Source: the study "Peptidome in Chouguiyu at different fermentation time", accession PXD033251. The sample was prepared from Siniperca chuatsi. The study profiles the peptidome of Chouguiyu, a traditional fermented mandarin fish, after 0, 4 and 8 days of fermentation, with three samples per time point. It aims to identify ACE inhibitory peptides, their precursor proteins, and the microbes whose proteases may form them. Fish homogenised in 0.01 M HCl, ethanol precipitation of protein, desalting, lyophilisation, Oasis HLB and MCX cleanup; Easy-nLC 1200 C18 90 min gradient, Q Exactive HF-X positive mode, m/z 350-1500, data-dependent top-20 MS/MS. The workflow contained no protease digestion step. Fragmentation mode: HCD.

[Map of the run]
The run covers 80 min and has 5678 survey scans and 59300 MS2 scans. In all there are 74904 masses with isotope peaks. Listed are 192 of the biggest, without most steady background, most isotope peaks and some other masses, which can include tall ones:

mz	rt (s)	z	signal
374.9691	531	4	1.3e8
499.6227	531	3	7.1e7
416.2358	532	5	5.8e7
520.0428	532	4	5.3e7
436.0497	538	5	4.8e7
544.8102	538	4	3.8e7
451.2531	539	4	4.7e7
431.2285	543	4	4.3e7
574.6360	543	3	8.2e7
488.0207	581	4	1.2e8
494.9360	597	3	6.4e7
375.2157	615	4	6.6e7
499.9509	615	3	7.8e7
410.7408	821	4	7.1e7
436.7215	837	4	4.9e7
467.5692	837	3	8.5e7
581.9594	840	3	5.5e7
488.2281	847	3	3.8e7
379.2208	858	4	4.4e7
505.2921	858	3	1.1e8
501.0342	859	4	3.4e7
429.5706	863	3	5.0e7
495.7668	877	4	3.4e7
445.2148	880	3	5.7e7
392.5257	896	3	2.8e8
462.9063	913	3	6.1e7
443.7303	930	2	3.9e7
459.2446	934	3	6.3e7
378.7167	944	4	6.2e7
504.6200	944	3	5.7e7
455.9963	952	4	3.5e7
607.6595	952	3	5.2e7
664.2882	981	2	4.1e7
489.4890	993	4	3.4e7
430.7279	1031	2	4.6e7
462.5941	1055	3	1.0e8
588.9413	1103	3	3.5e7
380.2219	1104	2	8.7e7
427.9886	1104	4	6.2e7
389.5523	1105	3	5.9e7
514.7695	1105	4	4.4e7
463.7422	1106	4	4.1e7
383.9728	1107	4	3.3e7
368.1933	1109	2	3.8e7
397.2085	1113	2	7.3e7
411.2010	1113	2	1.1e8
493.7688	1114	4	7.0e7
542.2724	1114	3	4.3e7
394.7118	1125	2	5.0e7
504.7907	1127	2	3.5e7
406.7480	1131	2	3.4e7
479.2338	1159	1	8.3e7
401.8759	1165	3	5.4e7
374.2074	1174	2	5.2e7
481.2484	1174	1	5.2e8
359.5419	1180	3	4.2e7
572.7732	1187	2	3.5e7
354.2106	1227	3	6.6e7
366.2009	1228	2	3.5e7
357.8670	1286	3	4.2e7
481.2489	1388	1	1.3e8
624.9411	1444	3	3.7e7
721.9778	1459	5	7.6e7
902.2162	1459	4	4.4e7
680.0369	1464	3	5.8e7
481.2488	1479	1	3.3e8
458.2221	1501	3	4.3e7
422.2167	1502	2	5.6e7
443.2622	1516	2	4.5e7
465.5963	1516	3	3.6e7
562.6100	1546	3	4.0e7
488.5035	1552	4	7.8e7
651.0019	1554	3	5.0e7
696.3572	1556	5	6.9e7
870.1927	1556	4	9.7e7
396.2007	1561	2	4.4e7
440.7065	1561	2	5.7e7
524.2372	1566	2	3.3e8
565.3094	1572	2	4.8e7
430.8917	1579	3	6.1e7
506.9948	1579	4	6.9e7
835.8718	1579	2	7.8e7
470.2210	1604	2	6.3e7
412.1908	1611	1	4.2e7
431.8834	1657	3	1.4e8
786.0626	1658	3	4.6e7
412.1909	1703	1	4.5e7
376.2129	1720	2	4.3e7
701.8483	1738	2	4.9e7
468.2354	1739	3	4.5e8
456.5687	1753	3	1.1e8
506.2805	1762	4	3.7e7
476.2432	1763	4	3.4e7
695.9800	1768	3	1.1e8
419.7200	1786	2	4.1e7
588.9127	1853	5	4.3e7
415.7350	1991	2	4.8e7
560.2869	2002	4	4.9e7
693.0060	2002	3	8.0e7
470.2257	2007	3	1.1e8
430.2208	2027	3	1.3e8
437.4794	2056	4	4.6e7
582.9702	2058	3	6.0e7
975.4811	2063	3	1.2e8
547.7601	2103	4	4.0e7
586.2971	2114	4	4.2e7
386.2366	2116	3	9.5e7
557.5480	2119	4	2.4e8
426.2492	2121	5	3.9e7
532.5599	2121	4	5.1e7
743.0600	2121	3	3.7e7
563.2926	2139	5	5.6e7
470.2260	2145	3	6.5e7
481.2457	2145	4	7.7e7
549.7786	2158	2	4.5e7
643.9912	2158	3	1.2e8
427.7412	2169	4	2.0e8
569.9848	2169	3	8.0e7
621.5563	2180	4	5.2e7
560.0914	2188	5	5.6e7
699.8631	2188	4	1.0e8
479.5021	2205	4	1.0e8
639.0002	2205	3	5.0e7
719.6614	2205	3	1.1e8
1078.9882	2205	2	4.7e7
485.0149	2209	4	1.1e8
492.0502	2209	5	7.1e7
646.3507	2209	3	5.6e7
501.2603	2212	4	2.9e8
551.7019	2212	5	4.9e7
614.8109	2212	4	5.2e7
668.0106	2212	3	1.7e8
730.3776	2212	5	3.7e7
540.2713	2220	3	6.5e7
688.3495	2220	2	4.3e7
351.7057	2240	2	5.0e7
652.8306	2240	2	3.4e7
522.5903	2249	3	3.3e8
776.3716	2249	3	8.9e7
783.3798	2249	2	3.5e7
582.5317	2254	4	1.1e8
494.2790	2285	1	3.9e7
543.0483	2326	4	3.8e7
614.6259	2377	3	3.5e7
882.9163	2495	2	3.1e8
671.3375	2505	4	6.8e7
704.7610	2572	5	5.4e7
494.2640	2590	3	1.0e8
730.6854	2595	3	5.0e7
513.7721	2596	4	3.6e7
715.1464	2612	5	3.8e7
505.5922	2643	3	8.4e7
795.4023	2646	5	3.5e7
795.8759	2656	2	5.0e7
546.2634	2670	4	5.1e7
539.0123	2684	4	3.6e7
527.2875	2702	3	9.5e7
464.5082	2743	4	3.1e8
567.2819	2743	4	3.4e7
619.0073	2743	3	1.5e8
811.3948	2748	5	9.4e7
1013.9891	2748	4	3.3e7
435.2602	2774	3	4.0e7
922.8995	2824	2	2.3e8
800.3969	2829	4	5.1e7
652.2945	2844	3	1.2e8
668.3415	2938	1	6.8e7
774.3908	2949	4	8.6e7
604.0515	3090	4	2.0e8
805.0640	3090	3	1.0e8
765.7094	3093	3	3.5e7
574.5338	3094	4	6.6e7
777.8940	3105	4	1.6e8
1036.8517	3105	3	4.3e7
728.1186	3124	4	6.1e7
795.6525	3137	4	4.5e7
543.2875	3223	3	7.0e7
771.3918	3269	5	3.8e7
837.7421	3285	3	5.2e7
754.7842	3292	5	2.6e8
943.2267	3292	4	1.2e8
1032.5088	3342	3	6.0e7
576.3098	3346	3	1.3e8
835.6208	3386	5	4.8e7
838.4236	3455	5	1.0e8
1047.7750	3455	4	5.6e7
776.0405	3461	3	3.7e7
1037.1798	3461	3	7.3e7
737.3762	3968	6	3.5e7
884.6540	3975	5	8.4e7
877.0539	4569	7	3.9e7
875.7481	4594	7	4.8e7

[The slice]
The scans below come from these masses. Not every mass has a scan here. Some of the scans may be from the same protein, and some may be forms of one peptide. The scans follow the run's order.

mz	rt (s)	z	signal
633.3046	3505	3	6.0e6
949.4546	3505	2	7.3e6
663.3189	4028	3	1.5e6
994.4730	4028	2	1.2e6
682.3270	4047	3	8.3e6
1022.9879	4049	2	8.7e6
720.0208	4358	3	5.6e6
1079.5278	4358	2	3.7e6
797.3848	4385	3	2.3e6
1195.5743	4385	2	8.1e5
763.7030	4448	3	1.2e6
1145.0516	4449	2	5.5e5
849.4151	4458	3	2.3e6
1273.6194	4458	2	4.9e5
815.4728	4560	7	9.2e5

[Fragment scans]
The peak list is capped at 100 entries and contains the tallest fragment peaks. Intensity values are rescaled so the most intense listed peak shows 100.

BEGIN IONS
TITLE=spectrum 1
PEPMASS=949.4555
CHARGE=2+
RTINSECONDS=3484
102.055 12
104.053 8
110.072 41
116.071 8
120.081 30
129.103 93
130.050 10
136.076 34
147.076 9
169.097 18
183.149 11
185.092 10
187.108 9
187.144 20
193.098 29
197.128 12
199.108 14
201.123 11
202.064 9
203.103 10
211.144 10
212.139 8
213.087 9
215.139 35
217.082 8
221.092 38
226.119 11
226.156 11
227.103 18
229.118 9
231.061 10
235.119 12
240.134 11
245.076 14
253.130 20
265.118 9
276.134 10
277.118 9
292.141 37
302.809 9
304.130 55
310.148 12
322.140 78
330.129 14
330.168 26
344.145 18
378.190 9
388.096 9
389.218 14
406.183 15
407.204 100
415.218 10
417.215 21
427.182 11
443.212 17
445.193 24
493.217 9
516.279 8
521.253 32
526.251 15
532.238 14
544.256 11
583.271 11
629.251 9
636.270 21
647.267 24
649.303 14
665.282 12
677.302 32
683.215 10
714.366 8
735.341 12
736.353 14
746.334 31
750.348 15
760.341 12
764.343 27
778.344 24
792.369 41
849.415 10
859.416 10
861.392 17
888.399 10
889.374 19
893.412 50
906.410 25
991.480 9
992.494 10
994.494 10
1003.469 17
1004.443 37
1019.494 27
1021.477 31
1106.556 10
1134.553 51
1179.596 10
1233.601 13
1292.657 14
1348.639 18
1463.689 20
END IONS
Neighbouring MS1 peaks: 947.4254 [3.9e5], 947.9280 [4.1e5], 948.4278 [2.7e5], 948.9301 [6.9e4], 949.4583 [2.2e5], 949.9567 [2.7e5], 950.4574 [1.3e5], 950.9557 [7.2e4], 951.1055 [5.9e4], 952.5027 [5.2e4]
Suggested sequence: GYTLDDVIQTGVDNPGHP
Est. probability: 0.99
Source protein: creatine kinase (C7ASM1, Siniperca chuatsi)
What each peak is: 110.072 (Imm-H), 116.071 (y1), 136.076 (Imm-Y), 187.144 (int(TL-CO)), 193.098 (a2), 197.128 (int(TL-H2O)), 201.123 (int(LD-CO)), 215.139 (int(TL)), 221.092 (b2), 229.118 (int(LD)), 231.061 (int(DD)), 235.119 (y2-H2O), 253.130 (y2), 265.118 (int(YT)), 292.141 (y3-H2O), 304.130 (b3-H2O), 310.148 (y3), 322.140 (b3), 330.129 (int(DDV)), 330.168 (int(TLD)), 344.145 (int(LDD)), 406.183 (int(NPGH)), 407.204 (y4), 417.215 (b4-H2O), 443.212 (int(LDDV)), 445.193 (int(TLDD)), 521.253 (y5), 532.238 (b5-H2O), 636.270 (y6), 647.267 (b6-H2O), 665.282 (b6), 735.341 (y7), 736.353 (a7), 746.334 (b7-H2O), 764.343 (b7), 792.369 (y8), 859.416 (b8-H2O), 893.412 (y9), 1003.469 (y10-H2O), 1004.443 (y10-NH3), 1021.477 (y10), 1106.556 (b10), 1134.553 (y11), 1233.601 (y12), 1348.639 (y13), 1463.689 (y14)

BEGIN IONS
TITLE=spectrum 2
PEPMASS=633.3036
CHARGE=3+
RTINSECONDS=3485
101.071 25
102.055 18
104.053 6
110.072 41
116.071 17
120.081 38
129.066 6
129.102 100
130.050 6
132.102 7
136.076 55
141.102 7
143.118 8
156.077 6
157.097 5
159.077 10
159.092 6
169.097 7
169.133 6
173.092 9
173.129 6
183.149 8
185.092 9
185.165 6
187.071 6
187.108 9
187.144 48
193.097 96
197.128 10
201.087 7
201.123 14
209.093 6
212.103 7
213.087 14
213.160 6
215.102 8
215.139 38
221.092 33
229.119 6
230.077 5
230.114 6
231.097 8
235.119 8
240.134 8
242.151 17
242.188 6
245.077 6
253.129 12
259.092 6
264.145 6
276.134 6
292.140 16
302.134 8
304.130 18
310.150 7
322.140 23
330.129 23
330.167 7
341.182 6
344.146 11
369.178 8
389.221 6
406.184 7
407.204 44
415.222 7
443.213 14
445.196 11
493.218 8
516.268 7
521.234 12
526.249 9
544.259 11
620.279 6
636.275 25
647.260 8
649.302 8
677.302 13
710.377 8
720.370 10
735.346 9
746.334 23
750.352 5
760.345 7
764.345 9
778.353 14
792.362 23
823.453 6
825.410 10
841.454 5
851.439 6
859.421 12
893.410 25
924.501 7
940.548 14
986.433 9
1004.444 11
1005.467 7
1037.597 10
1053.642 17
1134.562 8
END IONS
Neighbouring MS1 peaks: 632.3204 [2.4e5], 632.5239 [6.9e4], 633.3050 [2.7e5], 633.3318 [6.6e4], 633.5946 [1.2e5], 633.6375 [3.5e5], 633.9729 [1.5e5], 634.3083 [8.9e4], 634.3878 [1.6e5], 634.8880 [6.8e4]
Same neutral mass as scan 1, in a different charge state and at about the same time. Recurring here: scan 1's y2, y3, y4, y6, y7, y8, y9 and y11.
Suggested sequence: GYTLDDVIQTGVDNPGHP
Est. probability: 0.99
Source protein: creatine kinase (C7ASM1, Siniperca chuatsi)
What each peak is: 101.071 (Imm-Q), 110.072 (Imm-H), 116.071 (y1), 136.076 (Imm-Y), 193.097 (a2), 221.092 (b2), 235.119 (y2-H2O), 253.129 (y2), 292.140 (y3-H2O), 304.130 (b3-H2O), 310.150 (y3), 322.140 (b3), 330.129 (int(DDV)), 330.167 (int(TLD)), 344.146 (int(LDD)), 406.184 (int(NPGH)), 407.204 (y4), 443.213 (int(LDDV)), 445.196 (int(TLDD)), 636.275 (y6), 647.260 (b6-H2O), 735.346 (y7), 746.334 (b7-H2O), 764.345 (b7), 792.362 (y8), 859.421 (b8-H2O), 893.410 (y9), 1004.444 (y10-NH3), 1134.562 (y11)

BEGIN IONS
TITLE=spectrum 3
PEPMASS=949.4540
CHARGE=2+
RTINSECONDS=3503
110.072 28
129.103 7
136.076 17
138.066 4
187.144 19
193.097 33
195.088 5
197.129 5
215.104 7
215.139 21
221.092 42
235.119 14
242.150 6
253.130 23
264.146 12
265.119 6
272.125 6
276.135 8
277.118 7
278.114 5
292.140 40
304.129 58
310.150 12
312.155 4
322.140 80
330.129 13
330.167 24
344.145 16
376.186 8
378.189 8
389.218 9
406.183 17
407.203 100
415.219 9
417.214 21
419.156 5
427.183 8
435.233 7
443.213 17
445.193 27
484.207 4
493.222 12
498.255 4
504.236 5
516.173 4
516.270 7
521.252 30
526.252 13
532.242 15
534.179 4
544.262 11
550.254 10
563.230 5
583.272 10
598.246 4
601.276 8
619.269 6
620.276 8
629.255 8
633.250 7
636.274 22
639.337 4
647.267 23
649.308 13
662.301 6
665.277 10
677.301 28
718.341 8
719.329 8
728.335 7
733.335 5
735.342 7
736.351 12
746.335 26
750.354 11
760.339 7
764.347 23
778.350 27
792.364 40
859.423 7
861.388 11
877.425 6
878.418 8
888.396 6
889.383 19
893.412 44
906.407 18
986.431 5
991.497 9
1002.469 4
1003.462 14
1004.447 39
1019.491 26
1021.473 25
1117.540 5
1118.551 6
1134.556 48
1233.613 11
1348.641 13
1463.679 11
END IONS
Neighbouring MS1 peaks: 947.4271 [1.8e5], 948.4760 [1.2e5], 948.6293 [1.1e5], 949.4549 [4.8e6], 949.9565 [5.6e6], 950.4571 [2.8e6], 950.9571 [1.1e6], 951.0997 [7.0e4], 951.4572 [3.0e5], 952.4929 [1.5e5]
The same precursor as scan 1 and at about the same time. The peaks in common include that scan's y7, y8, y9, y10, y11, y12, y13 and y14.
Suggested sequence: GYTLDDVIQTGVDNPGHP
Est. probability: 0.99
Source protein: creatine kinase (C7ASM1, Siniperca chuatsi)
What each peak is: 110.072 (Imm-H), 136.076 (Imm-Y), 187.144 (int(TL-CO)), 193.097 (a2), 195.088 (int(GH)), 197.129 (int(TL-H2O)), 215.104 (int(DV)), 215.139 (int(TL)), 221.092 (b2), 235.119 (y2-H2O), 242.150 (int(IQ)), 253.130 (y2), 265.119 (int(YT)), 272.125 (int(GVD)), 292.140 (y3-H2O), 304.129 (b3-H2O), 310.150 (y3), 312.155 (int(TLD-H2O)), 322.140 (b3), 330.129 (int(DDV)), 330.167 (int(TLD)), 344.145 (int(LDD)), 406.183 (int(NPGH)), 407.203 (y4), 417.214 (b4-H2O), 443.213 (int(LDDV)), 445.193 (int(TLDD)), 521.252 (y5), 532.242 (b5-H2O), 550.254 (b5), 636.274 (y6), 647.267 (b6-H2O), 665.277 (b6), 735.342 (y7), 736.351 (a7), 746.335 (b7-H2O), 764.347 (b7), 792.364 (y8), 859.423 (b8-H2O), 877.425 (b8), 893.412 (y9), 1003.462 (y10-H2O), 1004.447 (y10-NH3), 1021.473 (y10), 1134.556 (y11), 1233.613 (y12), 1348.641 (y13), 1463.679 (y14)

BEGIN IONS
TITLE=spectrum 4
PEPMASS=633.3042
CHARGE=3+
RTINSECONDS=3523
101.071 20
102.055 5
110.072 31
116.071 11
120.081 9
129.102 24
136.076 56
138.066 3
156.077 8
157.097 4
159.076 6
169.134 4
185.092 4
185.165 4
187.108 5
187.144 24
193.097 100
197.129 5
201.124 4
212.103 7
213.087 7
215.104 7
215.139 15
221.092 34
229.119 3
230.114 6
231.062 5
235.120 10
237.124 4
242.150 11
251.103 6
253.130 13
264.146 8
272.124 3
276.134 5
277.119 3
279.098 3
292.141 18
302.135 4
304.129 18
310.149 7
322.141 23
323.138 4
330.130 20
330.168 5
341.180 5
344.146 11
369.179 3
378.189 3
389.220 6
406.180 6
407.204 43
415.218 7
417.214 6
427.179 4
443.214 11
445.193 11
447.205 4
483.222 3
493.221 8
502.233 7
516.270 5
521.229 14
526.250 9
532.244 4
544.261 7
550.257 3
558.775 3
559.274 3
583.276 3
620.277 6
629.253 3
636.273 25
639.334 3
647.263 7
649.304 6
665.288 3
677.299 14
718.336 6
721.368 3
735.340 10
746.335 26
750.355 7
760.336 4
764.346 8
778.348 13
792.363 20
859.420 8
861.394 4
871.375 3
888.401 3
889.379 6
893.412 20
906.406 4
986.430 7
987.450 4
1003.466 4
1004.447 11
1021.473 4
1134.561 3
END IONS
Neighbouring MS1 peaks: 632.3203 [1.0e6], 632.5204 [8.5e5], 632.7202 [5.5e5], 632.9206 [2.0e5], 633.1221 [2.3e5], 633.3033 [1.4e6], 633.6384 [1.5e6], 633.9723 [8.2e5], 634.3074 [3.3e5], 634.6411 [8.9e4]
The same precursor as scan 2. The peaks in common include that scan's y2, y3, y4, y6, y7, y8, y9 and y11.
Suggested sequence: GYTLDDVIQTGVDNPGHP
Est. probability: 0.99
Source protein: creatine kinase (C7ASM1, Siniperca chuatsi)
What each peak is: 101.071 (Imm-Q), 110.072 (Imm-H), 116.071 (y1), 129.102 (int(GV-CO)), 136.076 (Imm-Y), 157.097 (int(GV)), 159.076 (int(TG)), 187.108 (int(DV-CO)), 187.144 (int(TL-CO)), 193.097 (a2), 197.129 (int(TL-H2O)), 201.124 (int(LD-CO)), 212.103 (int(NP)), 215.104 (int(DV)), 215.139 (int(TL)), 221.092 (b2), 229.119 (int(LD)), 230.114 (int(QT)), 231.062 (int(DD)), 235.120 (y2-H2O), 242.150 (int(IQ)), 253.130 (y2), 272.124 (int(GVD)), 292.141 (y3-H2O), 304.129 (b3-H2O), 310.149 (y3), 322.141 (b3), 330.130 (int(DDV)), 330.168 (int(TLD)), 344.146 (int(LDD)), 406.180 (int(NPGH)), 407.204 (y4), 417.214 (b4-H2O), 443.214 (int(LDDV)), 445.193 (int(TLDD)), 447.205 (y9++), 502.233 (y10-H2O++), 532.244 (b5-H2O), 550.257 (b5), 558.775 (y11-H2O++), 559.274 (y11-NH3++), 636.273 (y6), 647.263 (b6-H2O), 735.340 (y7), 746.335 (b7-H2O), 764.346 (b7), 792.363 (y8), 859.420 (b8-H2O), 893.412 (y9), 1003.466 (y10-H2O), 1004.447 (y10-NH3), 1021.473 (y10), 1134.561 (y11)

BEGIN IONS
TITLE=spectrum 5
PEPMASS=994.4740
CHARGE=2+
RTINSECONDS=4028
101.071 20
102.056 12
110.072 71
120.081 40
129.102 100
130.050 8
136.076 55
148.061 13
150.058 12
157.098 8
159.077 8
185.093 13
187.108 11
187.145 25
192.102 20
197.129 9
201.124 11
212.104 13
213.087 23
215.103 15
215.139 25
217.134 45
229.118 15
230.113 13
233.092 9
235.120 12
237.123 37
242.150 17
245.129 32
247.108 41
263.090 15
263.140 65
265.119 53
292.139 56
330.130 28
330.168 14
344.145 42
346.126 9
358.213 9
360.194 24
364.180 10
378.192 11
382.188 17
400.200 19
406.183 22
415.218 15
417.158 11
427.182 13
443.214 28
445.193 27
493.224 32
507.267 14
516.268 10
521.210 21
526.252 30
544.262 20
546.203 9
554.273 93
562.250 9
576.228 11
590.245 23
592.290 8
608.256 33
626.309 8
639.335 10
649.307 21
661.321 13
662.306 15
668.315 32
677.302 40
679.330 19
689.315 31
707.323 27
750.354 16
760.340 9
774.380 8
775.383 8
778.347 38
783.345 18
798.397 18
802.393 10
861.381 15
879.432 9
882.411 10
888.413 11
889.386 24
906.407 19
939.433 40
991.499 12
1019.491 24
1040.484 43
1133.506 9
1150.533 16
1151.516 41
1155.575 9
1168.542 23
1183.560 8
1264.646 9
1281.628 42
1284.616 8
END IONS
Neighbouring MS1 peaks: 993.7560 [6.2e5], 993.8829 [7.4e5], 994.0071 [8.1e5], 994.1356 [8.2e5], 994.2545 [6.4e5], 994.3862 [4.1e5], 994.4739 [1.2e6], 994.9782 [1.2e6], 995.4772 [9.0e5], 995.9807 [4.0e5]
Suggested sequence: YTLDDVIQTGVDNPGHPF
Est. probability: 0.99
Source protein: creatine kinase (C7ASM1, Siniperca chuatsi)
What each peak is: 101.071 (Imm-Q), 110.072 (Imm-H), 120.081 (Imm-F), 129.102 (int(GV-CO)), 136.076 (Imm-Y), 157.098 (int(GV)), 159.077 (int(TG)), 187.108 (int(DV-CO)), 187.145 (int(TL-CO)), 197.129 (int(TL-H2O)), 201.124 (int(LD-CO)), 212.104 (int(NP)), 215.103 (int(DV)), 215.139 (int(TL)), 229.118 (int(LD)), 230.113 (int(QT)), 235.120 (int(HP)), 237.123 (a2), 242.150 (int(IQ)), 245.129 (y2-H2O), 247.108 (b2-H2O), 263.140 (y2), 265.119 (b2), 292.139 (int(PGH)), 330.130 (int(DDV)), 330.168 (int(TLD)), 344.145 (int(LDD)), 360.194 (b3-H2O), 382.188 (y3-H2O), 400.200 (y3), 406.183 (int(NPGH)), 443.214 (int(LDDV)), 445.193 (int(TLDD)), 493.224 (b4), 554.273 (y5), 590.245 (b5-H2O), 608.256 (b5), 668.315 (y6), 679.330 (a6), 689.315 (b6-H2O), 707.323 (b6), 783.345 (y7), 802.393 (b7-H2O), 882.411 (y8), 939.433 (y9), 1040.484 (y10), 1150.533 (y11-H2O), 1151.516 (y11-NH3), 1168.542 (y11), 1281.628 (y12)

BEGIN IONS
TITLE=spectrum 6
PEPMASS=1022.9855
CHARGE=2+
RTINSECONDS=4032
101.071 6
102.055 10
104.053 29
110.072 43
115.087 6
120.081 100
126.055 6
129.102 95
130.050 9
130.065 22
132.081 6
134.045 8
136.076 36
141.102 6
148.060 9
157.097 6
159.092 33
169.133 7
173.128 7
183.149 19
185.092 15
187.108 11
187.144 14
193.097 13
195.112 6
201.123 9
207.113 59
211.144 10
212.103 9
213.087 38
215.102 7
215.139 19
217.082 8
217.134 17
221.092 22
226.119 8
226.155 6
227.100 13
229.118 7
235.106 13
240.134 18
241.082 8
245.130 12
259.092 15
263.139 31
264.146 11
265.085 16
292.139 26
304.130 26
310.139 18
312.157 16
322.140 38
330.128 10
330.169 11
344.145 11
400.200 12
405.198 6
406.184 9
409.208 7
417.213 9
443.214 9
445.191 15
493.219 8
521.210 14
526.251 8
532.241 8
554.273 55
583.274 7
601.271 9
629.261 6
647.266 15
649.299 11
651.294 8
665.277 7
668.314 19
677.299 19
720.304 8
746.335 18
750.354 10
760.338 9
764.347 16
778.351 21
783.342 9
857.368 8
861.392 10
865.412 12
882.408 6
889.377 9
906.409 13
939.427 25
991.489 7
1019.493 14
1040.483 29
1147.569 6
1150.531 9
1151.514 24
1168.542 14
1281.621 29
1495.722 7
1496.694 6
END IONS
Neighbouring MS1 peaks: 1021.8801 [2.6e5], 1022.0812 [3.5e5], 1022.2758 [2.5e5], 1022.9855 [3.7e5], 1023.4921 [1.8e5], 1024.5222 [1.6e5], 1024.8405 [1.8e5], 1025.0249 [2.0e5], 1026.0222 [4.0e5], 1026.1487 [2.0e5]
Compared with scan 5, the neutral mass is about 57.02 Da heavier. Shared peaks include scan 5's y5, y6, y7, y8, y9, y10, y11 and y12. Moved by the same mass: scan 5's b2 to 322.140 (b3 here), b5 to 665.277 (b6 here), b6 to 764.347 (b7 here).
Suggested sequence: GYTLDDVIQTGVDNPGHPF
Est. probability: 0.99
Source protein: creatine kinase (C7ASM1, Siniperca chuatsi)
What each peak is: 101.071 (Imm-Q), 110.072 (Imm-H), 120.081 (Imm-F), 136.076 (Imm-Y), 193.097 (a2), 221.092 (b2), 245.130 (y2-H2O), 263.139 (y2), 292.139 (int(PGH)), 304.130 (b3-H2O), 312.157 (int(TLD-H2O)), 322.140 (b3), 330.128 (int(DDV)), 330.169 (int(TLD)), 344.145 (int(LDD)), 400.200 (y3), 406.184 (int(NPGH)), 417.213 (b4-H2O), 443.214 (int(LDDV)), 445.191 (int(TLDD)), 532.241 (b5-H2O), 554.273 (y5), 647.266 (b6-H2O), 651.294 (y6-NH3), 665.277 (b6), 668.314 (y6), 746.335 (b7-H2O), 764.347 (b7), 783.342 (y7), 882.408 (y8), 939.427 (y9), 1040.483 (y10), 1150.531 (y11-H2O), 1151.514 (y11-NH3), 1168.542 (y11), 1281.621 (y12), 1495.722 (y14)

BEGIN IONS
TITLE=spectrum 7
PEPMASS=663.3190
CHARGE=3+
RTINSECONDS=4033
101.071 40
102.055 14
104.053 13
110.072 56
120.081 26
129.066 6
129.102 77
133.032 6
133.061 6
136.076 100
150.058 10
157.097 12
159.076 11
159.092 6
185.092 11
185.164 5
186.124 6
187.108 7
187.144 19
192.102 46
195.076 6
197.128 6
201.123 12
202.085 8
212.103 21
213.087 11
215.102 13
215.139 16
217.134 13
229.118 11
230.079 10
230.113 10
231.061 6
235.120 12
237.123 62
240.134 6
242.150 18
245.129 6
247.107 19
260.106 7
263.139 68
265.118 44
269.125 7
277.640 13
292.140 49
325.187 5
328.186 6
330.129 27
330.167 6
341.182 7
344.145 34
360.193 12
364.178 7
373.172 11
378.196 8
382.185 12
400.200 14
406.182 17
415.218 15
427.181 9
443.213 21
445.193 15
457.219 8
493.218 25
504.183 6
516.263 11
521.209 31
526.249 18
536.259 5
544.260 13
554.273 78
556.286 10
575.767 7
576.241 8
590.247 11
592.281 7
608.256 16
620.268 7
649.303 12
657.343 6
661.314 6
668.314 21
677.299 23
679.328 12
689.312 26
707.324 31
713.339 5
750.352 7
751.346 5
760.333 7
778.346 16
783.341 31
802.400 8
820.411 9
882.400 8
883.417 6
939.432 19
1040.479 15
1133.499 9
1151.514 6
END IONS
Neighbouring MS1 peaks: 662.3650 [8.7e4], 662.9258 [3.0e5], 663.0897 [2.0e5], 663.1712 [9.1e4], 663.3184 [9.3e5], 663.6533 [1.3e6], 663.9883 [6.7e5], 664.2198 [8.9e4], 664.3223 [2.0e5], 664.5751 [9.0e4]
Same neutral mass as scan 5, in a different charge state and at about the same time. Shared peaks include scan 5's b6, y2, y3, y5, y6, y7, y9 and y10.
Suggested sequence: YTLDDVIQTGVDNPGHPF
Est. probability: 0.99
Source protein: creatine kinase (C7ASM1, Siniperca chuatsi)
What each peak is: 101.071 (Imm-Q), 110.072 (Imm-H), 120.081 (Imm-F), 129.102 (int(GV-CO)), 136.076 (Imm-Y), 157.097 (int(GV)), 159.076 (int(TG)), 187.108 (int(DV-CO)), 187.144 (int(TL-CO)), 197.128 (int(TL-H2O)), 201.123 (int(LD-CO)), 212.103 (int(NP)), 215.102 (int(DV)), 215.139 (int(TL)), 229.118 (int(LD)), 230.079 (int(DN)), 230.113 (int(QT)), 231.061 (int(DD)), 235.120 (int(HP)), 237.123 (a2), 242.150 (int(IQ)), 245.129 (y2-H2O), 247.107 (b2-H2O), 263.139 (y2), 265.118 (b2), 269.125 (int(NPG)), 277.640 (y5++), 292.140 (int(PGH)), 328.186 (int(DVI)), 330.129 (int(DDV)), 330.167 (int(TLD)), 344.145 (int(LDD)), 360.193 (b3-H2O), 373.172 (int(TGVD)), 382.185 (y3-H2O), 400.200 (y3), 406.182 (int(NPGH)), 443.213 (int(LDDV)), 445.193 (int(TLDD)), 457.219 (y4), 554.273 (y5), 575.767 (y11-H2O++), 590.247 (b5-H2O), 608.256 (b5), 668.314 (y6), 679.328 (a6), 689.312 (b6-H2O), 707.324 (b6), 783.341 (y7), 802.400 (b7-H2O), 820.411 (b7), 939.432 (y9), 1040.479 (y10), 1151.514 (y11-NH3)

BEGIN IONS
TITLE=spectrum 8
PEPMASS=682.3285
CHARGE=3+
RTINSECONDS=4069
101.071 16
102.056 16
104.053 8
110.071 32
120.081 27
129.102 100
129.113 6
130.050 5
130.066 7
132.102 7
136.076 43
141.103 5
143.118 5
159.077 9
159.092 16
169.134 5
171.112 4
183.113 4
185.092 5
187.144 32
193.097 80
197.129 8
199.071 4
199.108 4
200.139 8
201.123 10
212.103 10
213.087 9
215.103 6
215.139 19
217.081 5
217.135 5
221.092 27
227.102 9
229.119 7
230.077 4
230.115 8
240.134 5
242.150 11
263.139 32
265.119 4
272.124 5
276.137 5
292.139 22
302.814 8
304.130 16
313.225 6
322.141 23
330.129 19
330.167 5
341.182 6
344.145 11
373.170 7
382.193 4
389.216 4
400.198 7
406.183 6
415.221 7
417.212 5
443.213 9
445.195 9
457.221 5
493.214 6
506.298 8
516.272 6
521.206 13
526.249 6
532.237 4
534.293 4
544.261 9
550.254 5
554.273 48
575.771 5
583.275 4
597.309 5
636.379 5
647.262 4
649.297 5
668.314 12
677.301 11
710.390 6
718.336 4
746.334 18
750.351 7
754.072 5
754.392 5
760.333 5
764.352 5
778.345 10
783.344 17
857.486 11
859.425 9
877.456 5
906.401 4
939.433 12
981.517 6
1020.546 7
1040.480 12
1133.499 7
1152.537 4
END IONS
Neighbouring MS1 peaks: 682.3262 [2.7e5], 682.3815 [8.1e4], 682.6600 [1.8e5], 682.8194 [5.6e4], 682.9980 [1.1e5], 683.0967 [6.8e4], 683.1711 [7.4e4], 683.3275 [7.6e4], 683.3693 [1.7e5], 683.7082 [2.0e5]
Same neutral mass as scan 6, in a different charge state. Shared peaks include that scan's b7, y2, y3, y5, y6, y7, y9 and y10.
Suggested sequence: GYTLDDVIQTGVDNPGHPF
Est. probability: 0.99
Source protein: creatine kinase (C7ASM1, Siniperca chuatsi)
What each peak is: 101.071 (Imm-Q), 110.071 (Imm-H), 120.081 (Imm-F), 136.076 (Imm-Y), 193.097 (a2), 221.092 (b2), 263.139 (y2), 272.124 (int(GVD)), 292.139 (int(PGH)), 304.130 (b3-H2O), 322.141 (b3), 330.129 (int(DDV)), 330.167 (int(TLD)), 344.145 (int(LDD)), 373.170 (int(TGVD)), 400.198 (y3), 406.183 (int(NPGH)), 417.212 (b4-H2O), 443.213 (int(LDDV)), 445.195 (int(TLDD)), 457.221 (y4), 532.237 (b5-H2O), 550.254 (b5), 554.273 (y5), 575.771 (y11-H2O++), 647.262 (b6-H2O), 668.314 (y6), 746.334 (b7-H2O), 764.352 (b7), 783.344 (y7), 859.425 (b8-H2O), 939.433 (y9), 1040.480 (y10)

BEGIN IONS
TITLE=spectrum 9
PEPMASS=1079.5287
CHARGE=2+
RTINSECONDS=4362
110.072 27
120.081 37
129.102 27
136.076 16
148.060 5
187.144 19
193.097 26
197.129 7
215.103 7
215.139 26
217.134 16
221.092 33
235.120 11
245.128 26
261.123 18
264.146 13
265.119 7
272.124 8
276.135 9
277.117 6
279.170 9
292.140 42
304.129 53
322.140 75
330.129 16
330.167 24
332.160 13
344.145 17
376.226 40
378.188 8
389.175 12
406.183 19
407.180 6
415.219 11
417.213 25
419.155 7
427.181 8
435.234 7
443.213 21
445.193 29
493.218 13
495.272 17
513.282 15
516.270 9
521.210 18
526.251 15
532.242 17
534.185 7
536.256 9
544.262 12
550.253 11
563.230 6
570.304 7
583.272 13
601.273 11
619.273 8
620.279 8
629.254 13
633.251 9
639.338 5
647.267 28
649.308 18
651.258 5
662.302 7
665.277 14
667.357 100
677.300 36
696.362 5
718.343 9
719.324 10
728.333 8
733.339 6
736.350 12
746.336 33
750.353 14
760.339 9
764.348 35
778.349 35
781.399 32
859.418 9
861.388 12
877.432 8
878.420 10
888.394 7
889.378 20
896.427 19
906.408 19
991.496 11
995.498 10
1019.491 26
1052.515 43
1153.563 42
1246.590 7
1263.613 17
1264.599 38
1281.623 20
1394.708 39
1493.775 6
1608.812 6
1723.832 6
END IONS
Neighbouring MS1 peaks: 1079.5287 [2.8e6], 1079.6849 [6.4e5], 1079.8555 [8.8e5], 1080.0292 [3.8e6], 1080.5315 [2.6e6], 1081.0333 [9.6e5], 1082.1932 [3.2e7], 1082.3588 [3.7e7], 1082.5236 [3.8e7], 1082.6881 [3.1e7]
Compared with scan 8, this peptide measures about 113.08 Da heavier. Recurring here: scan 8's b2, b3, b5 and b7. Moved by the same mass: that scan's y2 to 376.226 (y3 here), y3 to 513.282 (y4 here), y4 to 570.304 (y5 here), y5 to 667.357 (y6 here), y6 to 781.399 (y7 here).
Suggested sequence: GYTLDDVIQTGVDNPGHPFI
Est. probability: 0.99
Source protein: creatine kinase (C7ASM1, Siniperca chuatsi)
What each peak is: 110.072 (Imm-H), 120.081 (Imm-F), 136.076 (Imm-Y), 187.144 (int(TL-CO)), 193.097 (a2), 197.129 (int(TL-H2O)), 215.103 (int(DV)), 215.139 (int(TL)), 217.134 (int(PF-CO)), 221.092 (b2), 235.120 (int(HP)), 245.128 (int(PF)), 265.119 (int(YT)), 272.124 (int(GVD)), 279.170 (y2), 292.140 (int(PGH)), 304.129 (b3-H2O), 322.140 (b3), 330.129 (int(DDV)), 330.167 (int(TLD)), 344.145 (int(LDD)), 376.226 (y3), 406.183 (int(NPGH)), 417.213 (b4-H2O), 443.213 (int(LDDV)), 445.193 (int(TLDD)), 495.272 (y4-H2O), 513.282 (y4), 532.242 (b5-H2O), 550.253 (b5), 570.304 (y5), 647.267 (b6-H2O), 665.277 (b6), 667.357 (y6), 736.350 (a7), 746.336 (b7-H2O), 764.348 (b7), 781.399 (y7), 859.418 (b8-H2O), 877.432 (b8), 878.420 (y8-H2O), 896.427 (y8), 995.498 (y9), 1052.515 (y10), 1153.563 (y11), 1263.613 (y12-H2O), 1264.599 (y12-NH3), 1281.623 (y12), 1394.708 (y13), 1493.775 (y14), 1608.812 (y15), 1723.832 (y16)

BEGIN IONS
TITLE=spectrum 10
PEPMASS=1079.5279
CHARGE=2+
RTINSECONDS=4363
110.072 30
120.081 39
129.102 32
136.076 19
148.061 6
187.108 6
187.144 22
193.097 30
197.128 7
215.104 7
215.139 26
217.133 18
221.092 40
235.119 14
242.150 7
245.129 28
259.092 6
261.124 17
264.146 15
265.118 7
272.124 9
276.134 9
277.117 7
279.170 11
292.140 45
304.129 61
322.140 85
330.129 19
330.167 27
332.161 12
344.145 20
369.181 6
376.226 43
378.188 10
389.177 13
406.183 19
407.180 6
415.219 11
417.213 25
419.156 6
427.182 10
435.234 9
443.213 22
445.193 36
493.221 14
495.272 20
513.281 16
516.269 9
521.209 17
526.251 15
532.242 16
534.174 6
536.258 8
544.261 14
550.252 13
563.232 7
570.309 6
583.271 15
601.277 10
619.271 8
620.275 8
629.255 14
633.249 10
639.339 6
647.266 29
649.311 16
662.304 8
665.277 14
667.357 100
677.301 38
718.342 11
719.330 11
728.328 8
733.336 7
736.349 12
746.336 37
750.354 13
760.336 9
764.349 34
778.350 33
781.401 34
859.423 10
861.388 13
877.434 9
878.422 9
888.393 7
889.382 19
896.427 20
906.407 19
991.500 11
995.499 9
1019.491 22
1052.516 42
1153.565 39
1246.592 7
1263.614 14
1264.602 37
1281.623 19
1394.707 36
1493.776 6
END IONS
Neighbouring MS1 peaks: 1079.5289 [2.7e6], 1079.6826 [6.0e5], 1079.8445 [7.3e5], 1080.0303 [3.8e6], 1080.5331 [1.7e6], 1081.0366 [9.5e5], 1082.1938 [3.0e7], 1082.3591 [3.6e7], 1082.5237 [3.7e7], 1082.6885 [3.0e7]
The same precursor as scan 9 and at about the same time. Recurring here: scan 9's y7, y8, y9, y10, y11, y12, y13 and y14.
Suggested sequence: GYTLDDVIQTGVDNPGHPFI
Est. probability: 0.99
Source protein: creatine kinase (C7ASM1, Siniperca chuatsi)
What each peak is: 110.072 (Imm-H), 120.081 (Imm-F), 136.076 (Imm-Y), 187.108 (int(DV-CO)), 187.144 (int(TL-CO)), 193.097 (a2), 197.128 (int(TL-H2O)), 215.104 (int(DV)), 215.139 (int(TL)), 217.133 (int(PF-CO)), 221.092 (b2), 235.119 (int(HP)), 242.150 (int(IQ)), 245.129 (int(PF)), 265.118 (int(YT)), 272.124 (int(GVD)), 279.170 (y2), 292.140 (int(PGH)), 304.129 (b3-H2O), 322.140 (b3), 330.129 (int(DDV)), 330.167 (int(TLD)), 344.145 (int(LDD)), 376.226 (y3), 406.183 (int(NPGH)), 417.213 (b4-H2O), 443.213 (int(LDDV)), 445.193 (int(TLDD)), 495.272 (y4-H2O), 513.281 (y4), 532.242 (b5-H2O), 550.252 (b5), 570.309 (y5), 647.266 (b6-H2O), 665.277 (b6), 667.357 (y6), 736.349 (a7), 746.336 (b7-H2O), 764.349 (b7), 781.401 (y7), 859.423 (b8-H2O), 877.434 (b8), 878.422 (y8-H2O), 896.427 (y8), 995.499 (y9), 1052.516 (y10), 1153.565 (y11), 1263.614 (y12-H2O), 1264.602 (y12-NH3), 1281.623 (y12), 1394.707 (y13), 1493.776 (y14)

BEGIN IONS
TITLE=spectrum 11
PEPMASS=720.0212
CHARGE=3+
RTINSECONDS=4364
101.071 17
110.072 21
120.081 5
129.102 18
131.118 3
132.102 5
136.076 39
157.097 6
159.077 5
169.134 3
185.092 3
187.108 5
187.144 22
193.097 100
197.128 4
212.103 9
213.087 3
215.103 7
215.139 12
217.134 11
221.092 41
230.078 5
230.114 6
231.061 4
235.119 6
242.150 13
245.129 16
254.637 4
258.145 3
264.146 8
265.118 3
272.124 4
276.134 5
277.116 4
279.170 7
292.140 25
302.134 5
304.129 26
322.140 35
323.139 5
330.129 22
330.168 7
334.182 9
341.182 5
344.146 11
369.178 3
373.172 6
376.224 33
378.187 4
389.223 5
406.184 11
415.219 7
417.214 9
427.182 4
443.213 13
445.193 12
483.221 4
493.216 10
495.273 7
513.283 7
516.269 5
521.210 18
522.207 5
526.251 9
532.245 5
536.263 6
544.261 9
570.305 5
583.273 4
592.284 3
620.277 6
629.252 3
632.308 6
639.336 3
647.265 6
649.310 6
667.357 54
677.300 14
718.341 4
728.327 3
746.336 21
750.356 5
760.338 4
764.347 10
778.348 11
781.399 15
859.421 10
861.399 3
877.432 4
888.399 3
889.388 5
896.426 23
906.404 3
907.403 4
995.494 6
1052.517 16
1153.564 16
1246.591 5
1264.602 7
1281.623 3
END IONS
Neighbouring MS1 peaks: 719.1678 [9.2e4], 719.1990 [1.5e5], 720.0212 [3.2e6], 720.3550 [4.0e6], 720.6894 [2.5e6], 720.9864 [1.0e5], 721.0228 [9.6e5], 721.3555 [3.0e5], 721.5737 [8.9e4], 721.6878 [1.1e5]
Same neutral mass as scan 10, in a different charge state and at about the same time. The peaks in common include scan 10's y5, y6, y7, y8, y9, y10, y11 and y12.
Suggested sequence: GYTLDDVIQTGVDNPGHPFI
Est. probability: 0.99
Source protein: creatine kinase (C7ASM1, Siniperca chuatsi)
What each peak is: 101.071 (Imm-Q), 110.072 (Imm-H), 120.081 (Imm-F), 129.102 (int(GV-CO)), 132.102 (y1), 136.076 (Imm-Y), 157.097 (int(GV)), 159.077 (int(TG)), 187.108 (int(DV-CO)), 187.144 (int(TL-CO)), 193.097 (a2), 197.128 (int(TL-H2O)), 212.103 (int(NP)), 215.103 (int(DV)), 215.139 (int(TL)), 217.134 (int(PF-CO)), 221.092 (b2), 230.078 (int(DN)), 230.114 (int(QT)), 231.061 (int(DD)), 235.119 (int(HP)), 242.150 (int(IQ)), 245.129 (int(PF)), 258.145 (int(TGV)), 265.118 (int(YT)), 272.124 (int(GVD)), 279.170 (y2), 292.140 (int(PGH)), 304.129 (b3-H2O), 322.140 (b3), 330.129 (int(DDV)), 330.168 (int(TLD)), 334.182 (y6++), 344.146 (int(LDD)), 373.172 (int(TGVD)), 376.224 (y3), 406.184 (int(NPGH)), 417.214 (b4-H2O), 443.213 (int(LDDV)), 445.193 (int(TLDD)), 495.273 (y4-H2O), 513.283 (y4), 532.245 (b5-H2O), 536.263 (int(PGHPF)), 570.305 (y5), 632.308 (y12-H2O++), 647.265 (b6-H2O), 667.357 (y6), 746.336 (b7-H2O), 764.347 (b7), 781.399 (y7), 859.421 (b8-H2O), 877.432 (b8), 896.426 (y8), 995.494 (y9), 1052.517 (y10), 1153.564 (y11), 1264.602 (y12-NH3), 1281.623 (y12)

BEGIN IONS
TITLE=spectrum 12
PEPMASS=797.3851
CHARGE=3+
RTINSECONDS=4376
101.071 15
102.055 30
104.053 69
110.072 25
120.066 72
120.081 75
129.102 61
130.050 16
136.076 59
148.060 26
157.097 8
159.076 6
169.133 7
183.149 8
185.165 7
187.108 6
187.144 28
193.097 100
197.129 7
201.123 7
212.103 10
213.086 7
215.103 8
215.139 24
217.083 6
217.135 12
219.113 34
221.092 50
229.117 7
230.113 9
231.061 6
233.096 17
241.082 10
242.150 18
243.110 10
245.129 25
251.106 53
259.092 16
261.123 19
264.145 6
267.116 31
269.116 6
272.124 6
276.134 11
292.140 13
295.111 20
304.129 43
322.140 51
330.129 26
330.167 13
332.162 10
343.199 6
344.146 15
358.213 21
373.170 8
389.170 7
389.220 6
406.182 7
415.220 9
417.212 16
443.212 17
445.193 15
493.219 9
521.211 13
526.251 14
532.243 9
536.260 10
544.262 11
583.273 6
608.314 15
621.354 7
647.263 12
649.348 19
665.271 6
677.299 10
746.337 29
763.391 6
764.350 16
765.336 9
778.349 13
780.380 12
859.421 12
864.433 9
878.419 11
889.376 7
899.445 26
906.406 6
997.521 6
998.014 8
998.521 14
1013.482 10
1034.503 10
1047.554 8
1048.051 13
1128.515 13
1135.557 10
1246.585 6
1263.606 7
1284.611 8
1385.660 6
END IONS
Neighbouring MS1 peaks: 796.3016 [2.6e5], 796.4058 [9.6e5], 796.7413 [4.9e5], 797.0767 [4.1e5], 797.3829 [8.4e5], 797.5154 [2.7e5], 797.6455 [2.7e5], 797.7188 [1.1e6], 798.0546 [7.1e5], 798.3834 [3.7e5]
Against scan 9, this peptide measures about 232.09 Da heavier. Recurring here: scan 9's b2, b3, b6 and b7. Moved by the same mass: that scan's y3 to 608.314 (y5 here), y6 to 899.445 (y8 here), y7 to 1013.482 (y9 here), y8 to 1128.515 (y10 here), y10 to 1284.611 (y12 here).
Suggested sequence: GYTLDDVIQTGVDNPGHPFIMT
Est. probability: 0.99
Source protein: creatine kinase (C7ASM1, Siniperca chuatsi)
What each peak is: 101.071 (Imm-Q), 102.055 (y1-H2O), 104.053 (Imm-M), 110.072 (Imm-H), 120.066 (y1), 120.081 (Imm-F), 129.102 (int(GV-CO)), 136.076 (Imm-Y), 157.097 (int(GV)), 159.076 (int(TG)), 187.108 (int(DV-CO)), 187.144 (int(TL-CO)), 193.097 (a2), 197.129 (int(TL-H2O)), 201.123 (int(LD-CO)), 212.103 (int(NP)), 215.103 (int(DV)), 215.139 (int(TL)), 217.135 (int(PF-CO)), 221.092 (b2), 229.117 (int(LD)), 230.113 (int(QT)), 231.061 (int(DD)), 233.096 (y2-H2O), 242.150 (int(IQ)), 245.129 (int(PF)), 251.106 (y2), 272.124 (int(GVD)), 292.140 (int(PGH)), 304.129 (b3-H2O), 322.140 (b3), 330.129 (int(DDV)), 330.167 (int(TLD)), 343.199 (int(IQT)), 344.146 (int(LDD)), 358.213 (int(PFI)), 373.170 (int(TGVD)), 406.182 (int(NPGH)), 417.212 (b4-H2O), 443.212 (int(LDDV)), 445.193 (int(TLDD)), 532.243 (b5-H2O), 536.260 (int(PGHPF)), 608.314 (y5), 647.263 (b6-H2O), 649.348 (int(PGHPFI)), 665.271 (b6), 746.337 (b7-H2O), 764.350 (b7), 859.421 (b8-H2O), 899.445 (y8), 1013.482 (y9), 1128.515 (y10), 1284.611 (y12), 1385.660 (y13)

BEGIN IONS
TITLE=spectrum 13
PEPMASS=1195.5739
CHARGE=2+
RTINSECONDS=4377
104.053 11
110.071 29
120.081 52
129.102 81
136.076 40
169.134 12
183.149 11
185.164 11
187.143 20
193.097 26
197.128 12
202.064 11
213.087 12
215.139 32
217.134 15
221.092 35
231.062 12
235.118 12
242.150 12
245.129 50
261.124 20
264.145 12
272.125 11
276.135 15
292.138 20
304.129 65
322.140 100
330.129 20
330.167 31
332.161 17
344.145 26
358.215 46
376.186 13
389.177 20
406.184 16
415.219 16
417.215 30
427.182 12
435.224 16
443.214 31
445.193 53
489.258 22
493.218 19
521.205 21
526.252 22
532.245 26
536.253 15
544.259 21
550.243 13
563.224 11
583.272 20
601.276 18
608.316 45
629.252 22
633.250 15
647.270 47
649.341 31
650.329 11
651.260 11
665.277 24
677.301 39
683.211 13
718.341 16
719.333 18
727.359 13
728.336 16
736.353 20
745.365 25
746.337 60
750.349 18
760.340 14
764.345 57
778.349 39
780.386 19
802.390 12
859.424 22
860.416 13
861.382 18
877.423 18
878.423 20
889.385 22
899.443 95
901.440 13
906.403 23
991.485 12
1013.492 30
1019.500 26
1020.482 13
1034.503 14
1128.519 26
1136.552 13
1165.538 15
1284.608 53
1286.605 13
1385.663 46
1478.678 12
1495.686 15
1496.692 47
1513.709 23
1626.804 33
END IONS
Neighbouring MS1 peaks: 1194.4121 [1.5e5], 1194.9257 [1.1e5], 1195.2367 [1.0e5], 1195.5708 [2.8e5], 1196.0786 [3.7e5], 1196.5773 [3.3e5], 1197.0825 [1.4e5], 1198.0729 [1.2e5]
The same neutral mass as scan 12, in a different charge state and at about the same time. Shared peaks include that scan's b6, b7, y5, y8, y9, y10, y12 and y13.
Suggested sequence: GYTLDDVIQTGVDNPGHPFIMT
Est. probability: 0.99
Source protein: creatine kinase (C7ASM1, Siniperca chuatsi)
What each peak is: 104.053 (Imm-M), 110.071 (Imm-H), 120.081 (Imm-F), 136.076 (Imm-Y), 187.143 (int(TL-CO)), 193.097 (a2), 197.128 (int(TL-H2O)), 215.139 (int(TL)), 217.134 (int(PF-CO)), 221.092 (b2), 231.062 (int(DD)), 235.118 (int(HP)), 242.150 (int(IQ)), 245.129 (int(PF)), 272.125 (int(GVD)), 292.138 (int(PGH)), 304.129 (b3-H2O), 322.140 (b3), 330.129 (int(DDV)), 330.167 (int(TLD)), 344.145 (int(LDD)), 358.215 (int(PFI)), 406.184 (int(NPGH)), 417.215 (b4-H2O), 435.224 (b4), 443.214 (int(LDDV)), 445.193 (int(TLDD)), 532.245 (b5-H2O), 550.243 (b5), 608.316 (y5), 647.270 (b6-H2O), 649.341 (int(PGHPFI)), 665.277 (b6), 727.359 (y6-H2O), 736.353 (a7), 745.365 (y6), 746.337 (b7-H2O), 764.345 (b7), 802.390 (y7), 859.424 (b8-H2O), 877.423 (b8), 899.443 (y8), 1013.492 (y9), 1128.519 (y10), 1284.608 (y12), 1385.663 (y13), 1495.686 (y14-H2O), 1496.692 (y14-NH3), 1513.709 (y14), 1626.804 (y15)

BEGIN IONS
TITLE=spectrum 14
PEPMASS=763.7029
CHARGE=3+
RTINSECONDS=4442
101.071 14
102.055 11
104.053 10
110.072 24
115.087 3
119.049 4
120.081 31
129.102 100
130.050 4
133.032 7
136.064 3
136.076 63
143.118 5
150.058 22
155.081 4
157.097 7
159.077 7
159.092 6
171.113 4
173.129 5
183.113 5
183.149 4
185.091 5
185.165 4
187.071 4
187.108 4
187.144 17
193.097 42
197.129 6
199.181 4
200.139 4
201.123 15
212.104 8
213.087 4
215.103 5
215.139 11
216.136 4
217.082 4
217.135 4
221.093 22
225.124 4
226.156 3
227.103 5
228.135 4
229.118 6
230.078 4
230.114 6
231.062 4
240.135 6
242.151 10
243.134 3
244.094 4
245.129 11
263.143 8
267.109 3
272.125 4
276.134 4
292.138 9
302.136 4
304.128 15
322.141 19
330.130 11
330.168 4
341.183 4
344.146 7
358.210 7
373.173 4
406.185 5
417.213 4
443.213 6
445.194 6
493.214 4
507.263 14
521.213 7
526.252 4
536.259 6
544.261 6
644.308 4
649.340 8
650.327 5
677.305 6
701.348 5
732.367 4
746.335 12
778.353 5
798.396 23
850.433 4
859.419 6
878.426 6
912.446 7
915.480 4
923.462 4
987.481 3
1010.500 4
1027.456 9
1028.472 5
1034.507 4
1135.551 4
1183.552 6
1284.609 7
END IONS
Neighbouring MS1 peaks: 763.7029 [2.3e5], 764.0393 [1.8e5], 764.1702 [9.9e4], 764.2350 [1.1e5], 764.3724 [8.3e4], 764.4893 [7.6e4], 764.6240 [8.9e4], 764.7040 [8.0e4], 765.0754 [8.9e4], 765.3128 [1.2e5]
Relative to scan 13, the neutral mass is about 101.05 Da lighter. Shared peaks include that scan's b2 and b3. Shifted by that mass: that scan's y5 to 507.263 (y4 here), y7 to 701.348 (y6 here), y8 to 798.396 (y7 here), y9 to 912.446 (y8 here), y10 to 1027.456 (y9 here).
Suggested sequence: GYTLDDVIQTGVDNPGHPFIM
Est. probability: 0.99
Source protein: creatine kinase (C7ASM1, Siniperca chuatsi)
What each peak is: 101.071 (Imm-Q), 104.053 (Imm-M), 110.072 (Imm-H), 120.081 (Imm-F), 136.076 (Imm-Y), 150.058 (y1), 193.097 (a2), 221.093 (b2), 263.143 (y2), 272.125 (int(GVD)), 292.138 (int(PGH)), 304.128 (b3-H2O), 322.141 (b3), 330.130 (int(DDV)), 330.168 (int(TLD)), 344.146 (int(LDD)), 358.210 (int(PFI)), 373.173 (int(TGVD)), 406.185 (int(NPGH)), 417.213 (b4-H2O), 443.213 (int(LDDV)), 445.194 (int(TLDD)), 507.263 (y4), 536.259 (int(PGHPF)), 701.348 (y6), 746.335 (b7-H2O), 798.396 (y7), 859.419 (b8-H2O), 912.446 (y8), 987.481 (b9-H2O), 1027.456 (y9), 1183.552 (y11), 1284.609 (y12)

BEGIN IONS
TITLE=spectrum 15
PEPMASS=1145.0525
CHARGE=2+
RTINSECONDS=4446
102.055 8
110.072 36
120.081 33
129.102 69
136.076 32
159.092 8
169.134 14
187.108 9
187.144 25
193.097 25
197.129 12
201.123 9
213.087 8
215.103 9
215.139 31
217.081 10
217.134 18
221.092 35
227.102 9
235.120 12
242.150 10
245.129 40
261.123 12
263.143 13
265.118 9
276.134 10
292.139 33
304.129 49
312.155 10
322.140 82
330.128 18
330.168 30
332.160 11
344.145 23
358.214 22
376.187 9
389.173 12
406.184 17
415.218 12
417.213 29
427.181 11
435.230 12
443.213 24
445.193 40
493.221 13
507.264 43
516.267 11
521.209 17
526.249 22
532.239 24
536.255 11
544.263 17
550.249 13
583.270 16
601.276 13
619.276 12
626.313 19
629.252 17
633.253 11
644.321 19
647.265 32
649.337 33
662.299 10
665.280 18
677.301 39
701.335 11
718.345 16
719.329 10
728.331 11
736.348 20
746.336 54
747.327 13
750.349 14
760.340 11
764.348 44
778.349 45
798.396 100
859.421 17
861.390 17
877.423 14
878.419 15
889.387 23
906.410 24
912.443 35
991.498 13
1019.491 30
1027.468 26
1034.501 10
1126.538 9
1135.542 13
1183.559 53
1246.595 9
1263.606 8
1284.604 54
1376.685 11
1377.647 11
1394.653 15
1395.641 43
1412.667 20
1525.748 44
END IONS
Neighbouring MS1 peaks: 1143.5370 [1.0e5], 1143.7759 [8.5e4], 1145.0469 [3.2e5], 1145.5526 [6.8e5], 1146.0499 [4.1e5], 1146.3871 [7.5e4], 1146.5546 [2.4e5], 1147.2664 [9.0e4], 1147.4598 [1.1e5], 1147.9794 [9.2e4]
Same neutral mass as scan 14, in a different charge state and at about the same time. Recurring here: scan 14's b3, y2, y4, y7, y8, y9, y11 and y12.
Suggested sequence: GYTLDDVIQTGVDNPGHPFIM
Est. probability: 0.99
Source protein: creatine kinase (C7ASM1, Siniperca chuatsi)
What each peak is: 110.072 (Imm-H), 120.081 (Imm-F), 136.076 (Imm-Y), 187.108 (int(DV-CO)), 187.144 (int(TL-CO)), 193.097 (a2), 197.129 (int(TL-H2O)), 215.103 (int(DV)), 215.139 (int(TL)), 217.134 (int(PF-CO)), 221.092 (b2), 235.120 (int(HP)), 242.150 (int(IQ)), 245.129 (int(PF)), 263.143 (y2), 265.118 (int(YT)), 292.139 (int(PGH)), 304.129 (b3-H2O), 312.155 (int(TLD-H2O)), 322.140 (b3), 330.128 (int(DDV)), 330.168 (int(TLD)), 344.145 (int(LDD)), 358.214 (int(PFI)), 406.184 (int(NPGH)), 417.213 (b4-H2O), 443.213 (int(LDDV)), 445.193 (int(TLDD)), 507.264 (y4), 532.239 (b5-H2O), 550.249 (b5), 644.321 (y5), 647.265 (b6-H2O), 665.280 (b6), 736.348 (a7), 746.336 (b7-H2O), 764.348 (b7), 798.396 (y7), 859.421 (b8-H2O), 877.423 (b8), 878.419 (b8 13C), 912.443 (y8), 1027.468 (y9), 1126.538 (y10), 1183.559 (y11), 1284.604 (y12), 1377.647 (b13), 1394.653 (y13-H2O), 1395.641 (y13-NH3), 1412.667 (y13), 1525.748 (y14)

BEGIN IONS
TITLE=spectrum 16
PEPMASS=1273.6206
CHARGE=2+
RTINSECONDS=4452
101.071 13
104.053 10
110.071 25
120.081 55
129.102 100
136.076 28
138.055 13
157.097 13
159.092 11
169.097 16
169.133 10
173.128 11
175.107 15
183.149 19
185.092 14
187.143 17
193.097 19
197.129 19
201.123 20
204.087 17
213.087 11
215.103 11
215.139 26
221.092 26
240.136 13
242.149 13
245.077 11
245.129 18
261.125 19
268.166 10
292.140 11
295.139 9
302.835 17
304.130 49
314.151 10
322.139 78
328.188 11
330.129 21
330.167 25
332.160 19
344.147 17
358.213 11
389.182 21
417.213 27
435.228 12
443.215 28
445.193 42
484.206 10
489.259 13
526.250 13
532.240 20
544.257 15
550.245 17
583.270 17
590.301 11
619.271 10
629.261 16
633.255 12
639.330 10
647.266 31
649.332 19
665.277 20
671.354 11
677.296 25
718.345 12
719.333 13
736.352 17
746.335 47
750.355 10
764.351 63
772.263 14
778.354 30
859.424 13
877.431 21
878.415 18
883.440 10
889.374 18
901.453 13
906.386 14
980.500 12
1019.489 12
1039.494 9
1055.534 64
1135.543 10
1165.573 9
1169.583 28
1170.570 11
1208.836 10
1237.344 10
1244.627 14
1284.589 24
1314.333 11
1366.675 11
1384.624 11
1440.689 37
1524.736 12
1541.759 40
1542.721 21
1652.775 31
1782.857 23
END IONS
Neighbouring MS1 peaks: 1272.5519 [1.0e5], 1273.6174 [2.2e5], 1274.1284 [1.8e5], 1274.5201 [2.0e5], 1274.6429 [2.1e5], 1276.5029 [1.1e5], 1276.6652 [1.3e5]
Compared with scan 12, this peptide measures about 156.09 Da heavier. The peaks in common include that scan's b2, b3, b6 and b7. Moved by the same mass: scan 12's y8 to 1055.534 (y10 here), y9 to 1169.583 (y11 here), y10 to 1284.589 (y12 here), y12 to 1440.689 (y14 here), y13 to 1541.759 (y15 here).
Suggested sequence: GYTLDDVIQTGVDNPGHPFIMTVG
Est. probability: 0.99
Source protein: creatine kinase (C7ASM1, Siniperca chuatsi)
What each peak is: 101.071 (Imm-Q), 104.053 (Imm-M), 110.071 (Imm-H), 120.081 (Imm-F), 136.076 (Imm-Y), 157.097 (y2-H2O), 173.128 (int(TV-CO)), 175.107 (y2), 187.143 (int(TL-CO)), 193.097 (a2), 197.129 (int(TL-H2O)), 201.123 (int(TV)), 215.103 (int(DV)), 215.139 (int(TL)), 221.092 (b2), 242.149 (int(IQ)), 245.129 (int(PF)), 292.140 (int(PGH)), 304.130 (b3-H2O), 322.139 (b3), 328.188 (int(DVI)), 330.129 (int(DDV)), 330.167 (int(TLD)), 344.147 (int(LDD)), 358.213 (int(PFI)), 389.182 (y4-H2O), 417.213 (b4-H2O), 435.228 (b4), 443.215 (int(LDDV)), 445.193 (int(TLDD)), 532.240 (b5-H2O), 550.245 (b5), 590.301 (int(PFIMT)), 647.266 (b6-H2O), 649.332 (y6-H2O), 665.277 (b6), 736.352 (a7), 746.335 (b7-H2O), 764.351 (b7), 859.424 (b8-H2O), 877.431 (b8), 883.440 (y8-H2O), 901.453 (y8), 1055.534 (y10), 1169.583 (y11), 1244.627 (b12-H2O), 1284.589 (y12), 1440.689 (y14), 1524.736 (y15-NH3), 1541.759 (y15), 1652.775 (y16-NH3), 1782.857 (b17)

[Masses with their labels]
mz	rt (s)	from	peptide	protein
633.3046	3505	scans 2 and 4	GYTLDDVIQTGVDNPGHP	creatine kinase (C7ASM1)
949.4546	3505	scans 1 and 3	GYTLDDVIQTGVDNPGHP	creatine kinase (C7ASM1)
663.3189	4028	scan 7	YTLDDVIQTGVDNPGHPF	creatine kinase (C7ASM1)
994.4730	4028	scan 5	YTLDDVIQTGVDNPGHPF	creatine kinase (C7ASM1)
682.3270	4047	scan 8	GYTLDDVIQTGVDNPGHPF	creatine kinase (C7ASM1)
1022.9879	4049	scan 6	GYTLDDVIQTGVDNPGHPF	creatine kinase (C7ASM1)
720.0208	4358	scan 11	GYTLDDVIQTGVDNPGHPFI	creatine kinase (C7ASM1)
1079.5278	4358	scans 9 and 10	GYTLDDVIQTGVDNPGHPFI	creatine kinase (C7ASM1)
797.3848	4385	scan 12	GYTLDDVIQTGVDNPGHPFIMT	creatine kinase (C7ASM1)
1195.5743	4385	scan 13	GYTLDDVIQTGVDNPGHPFIMT	creatine kinase (C7ASM1)
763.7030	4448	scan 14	GYTLDDVIQTGVDNPGHPFIM	creatine kinase (C7ASM1)
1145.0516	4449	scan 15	GYTLDDVIQTGVDNPGHPFIM	creatine kinase (C7ASM1)
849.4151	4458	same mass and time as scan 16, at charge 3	GYTLDDVIQTGVDNPGHPFIMTVG	creatine kinase (C7ASM1)
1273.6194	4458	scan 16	GYTLDDVIQTGVDNPGHPFIMTVG	creatine kinase (C7ASM1)
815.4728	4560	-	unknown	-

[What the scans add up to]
- Scans 1, 2, 3, 4, 5, 6, 7, 8, 9, 10, 11, 12, 13, 14, 15 and 16: 7 peptides of creatine kinase (C7ASM1, Siniperca chuatsi). These scans cover residues 50-73 of its 381 residues.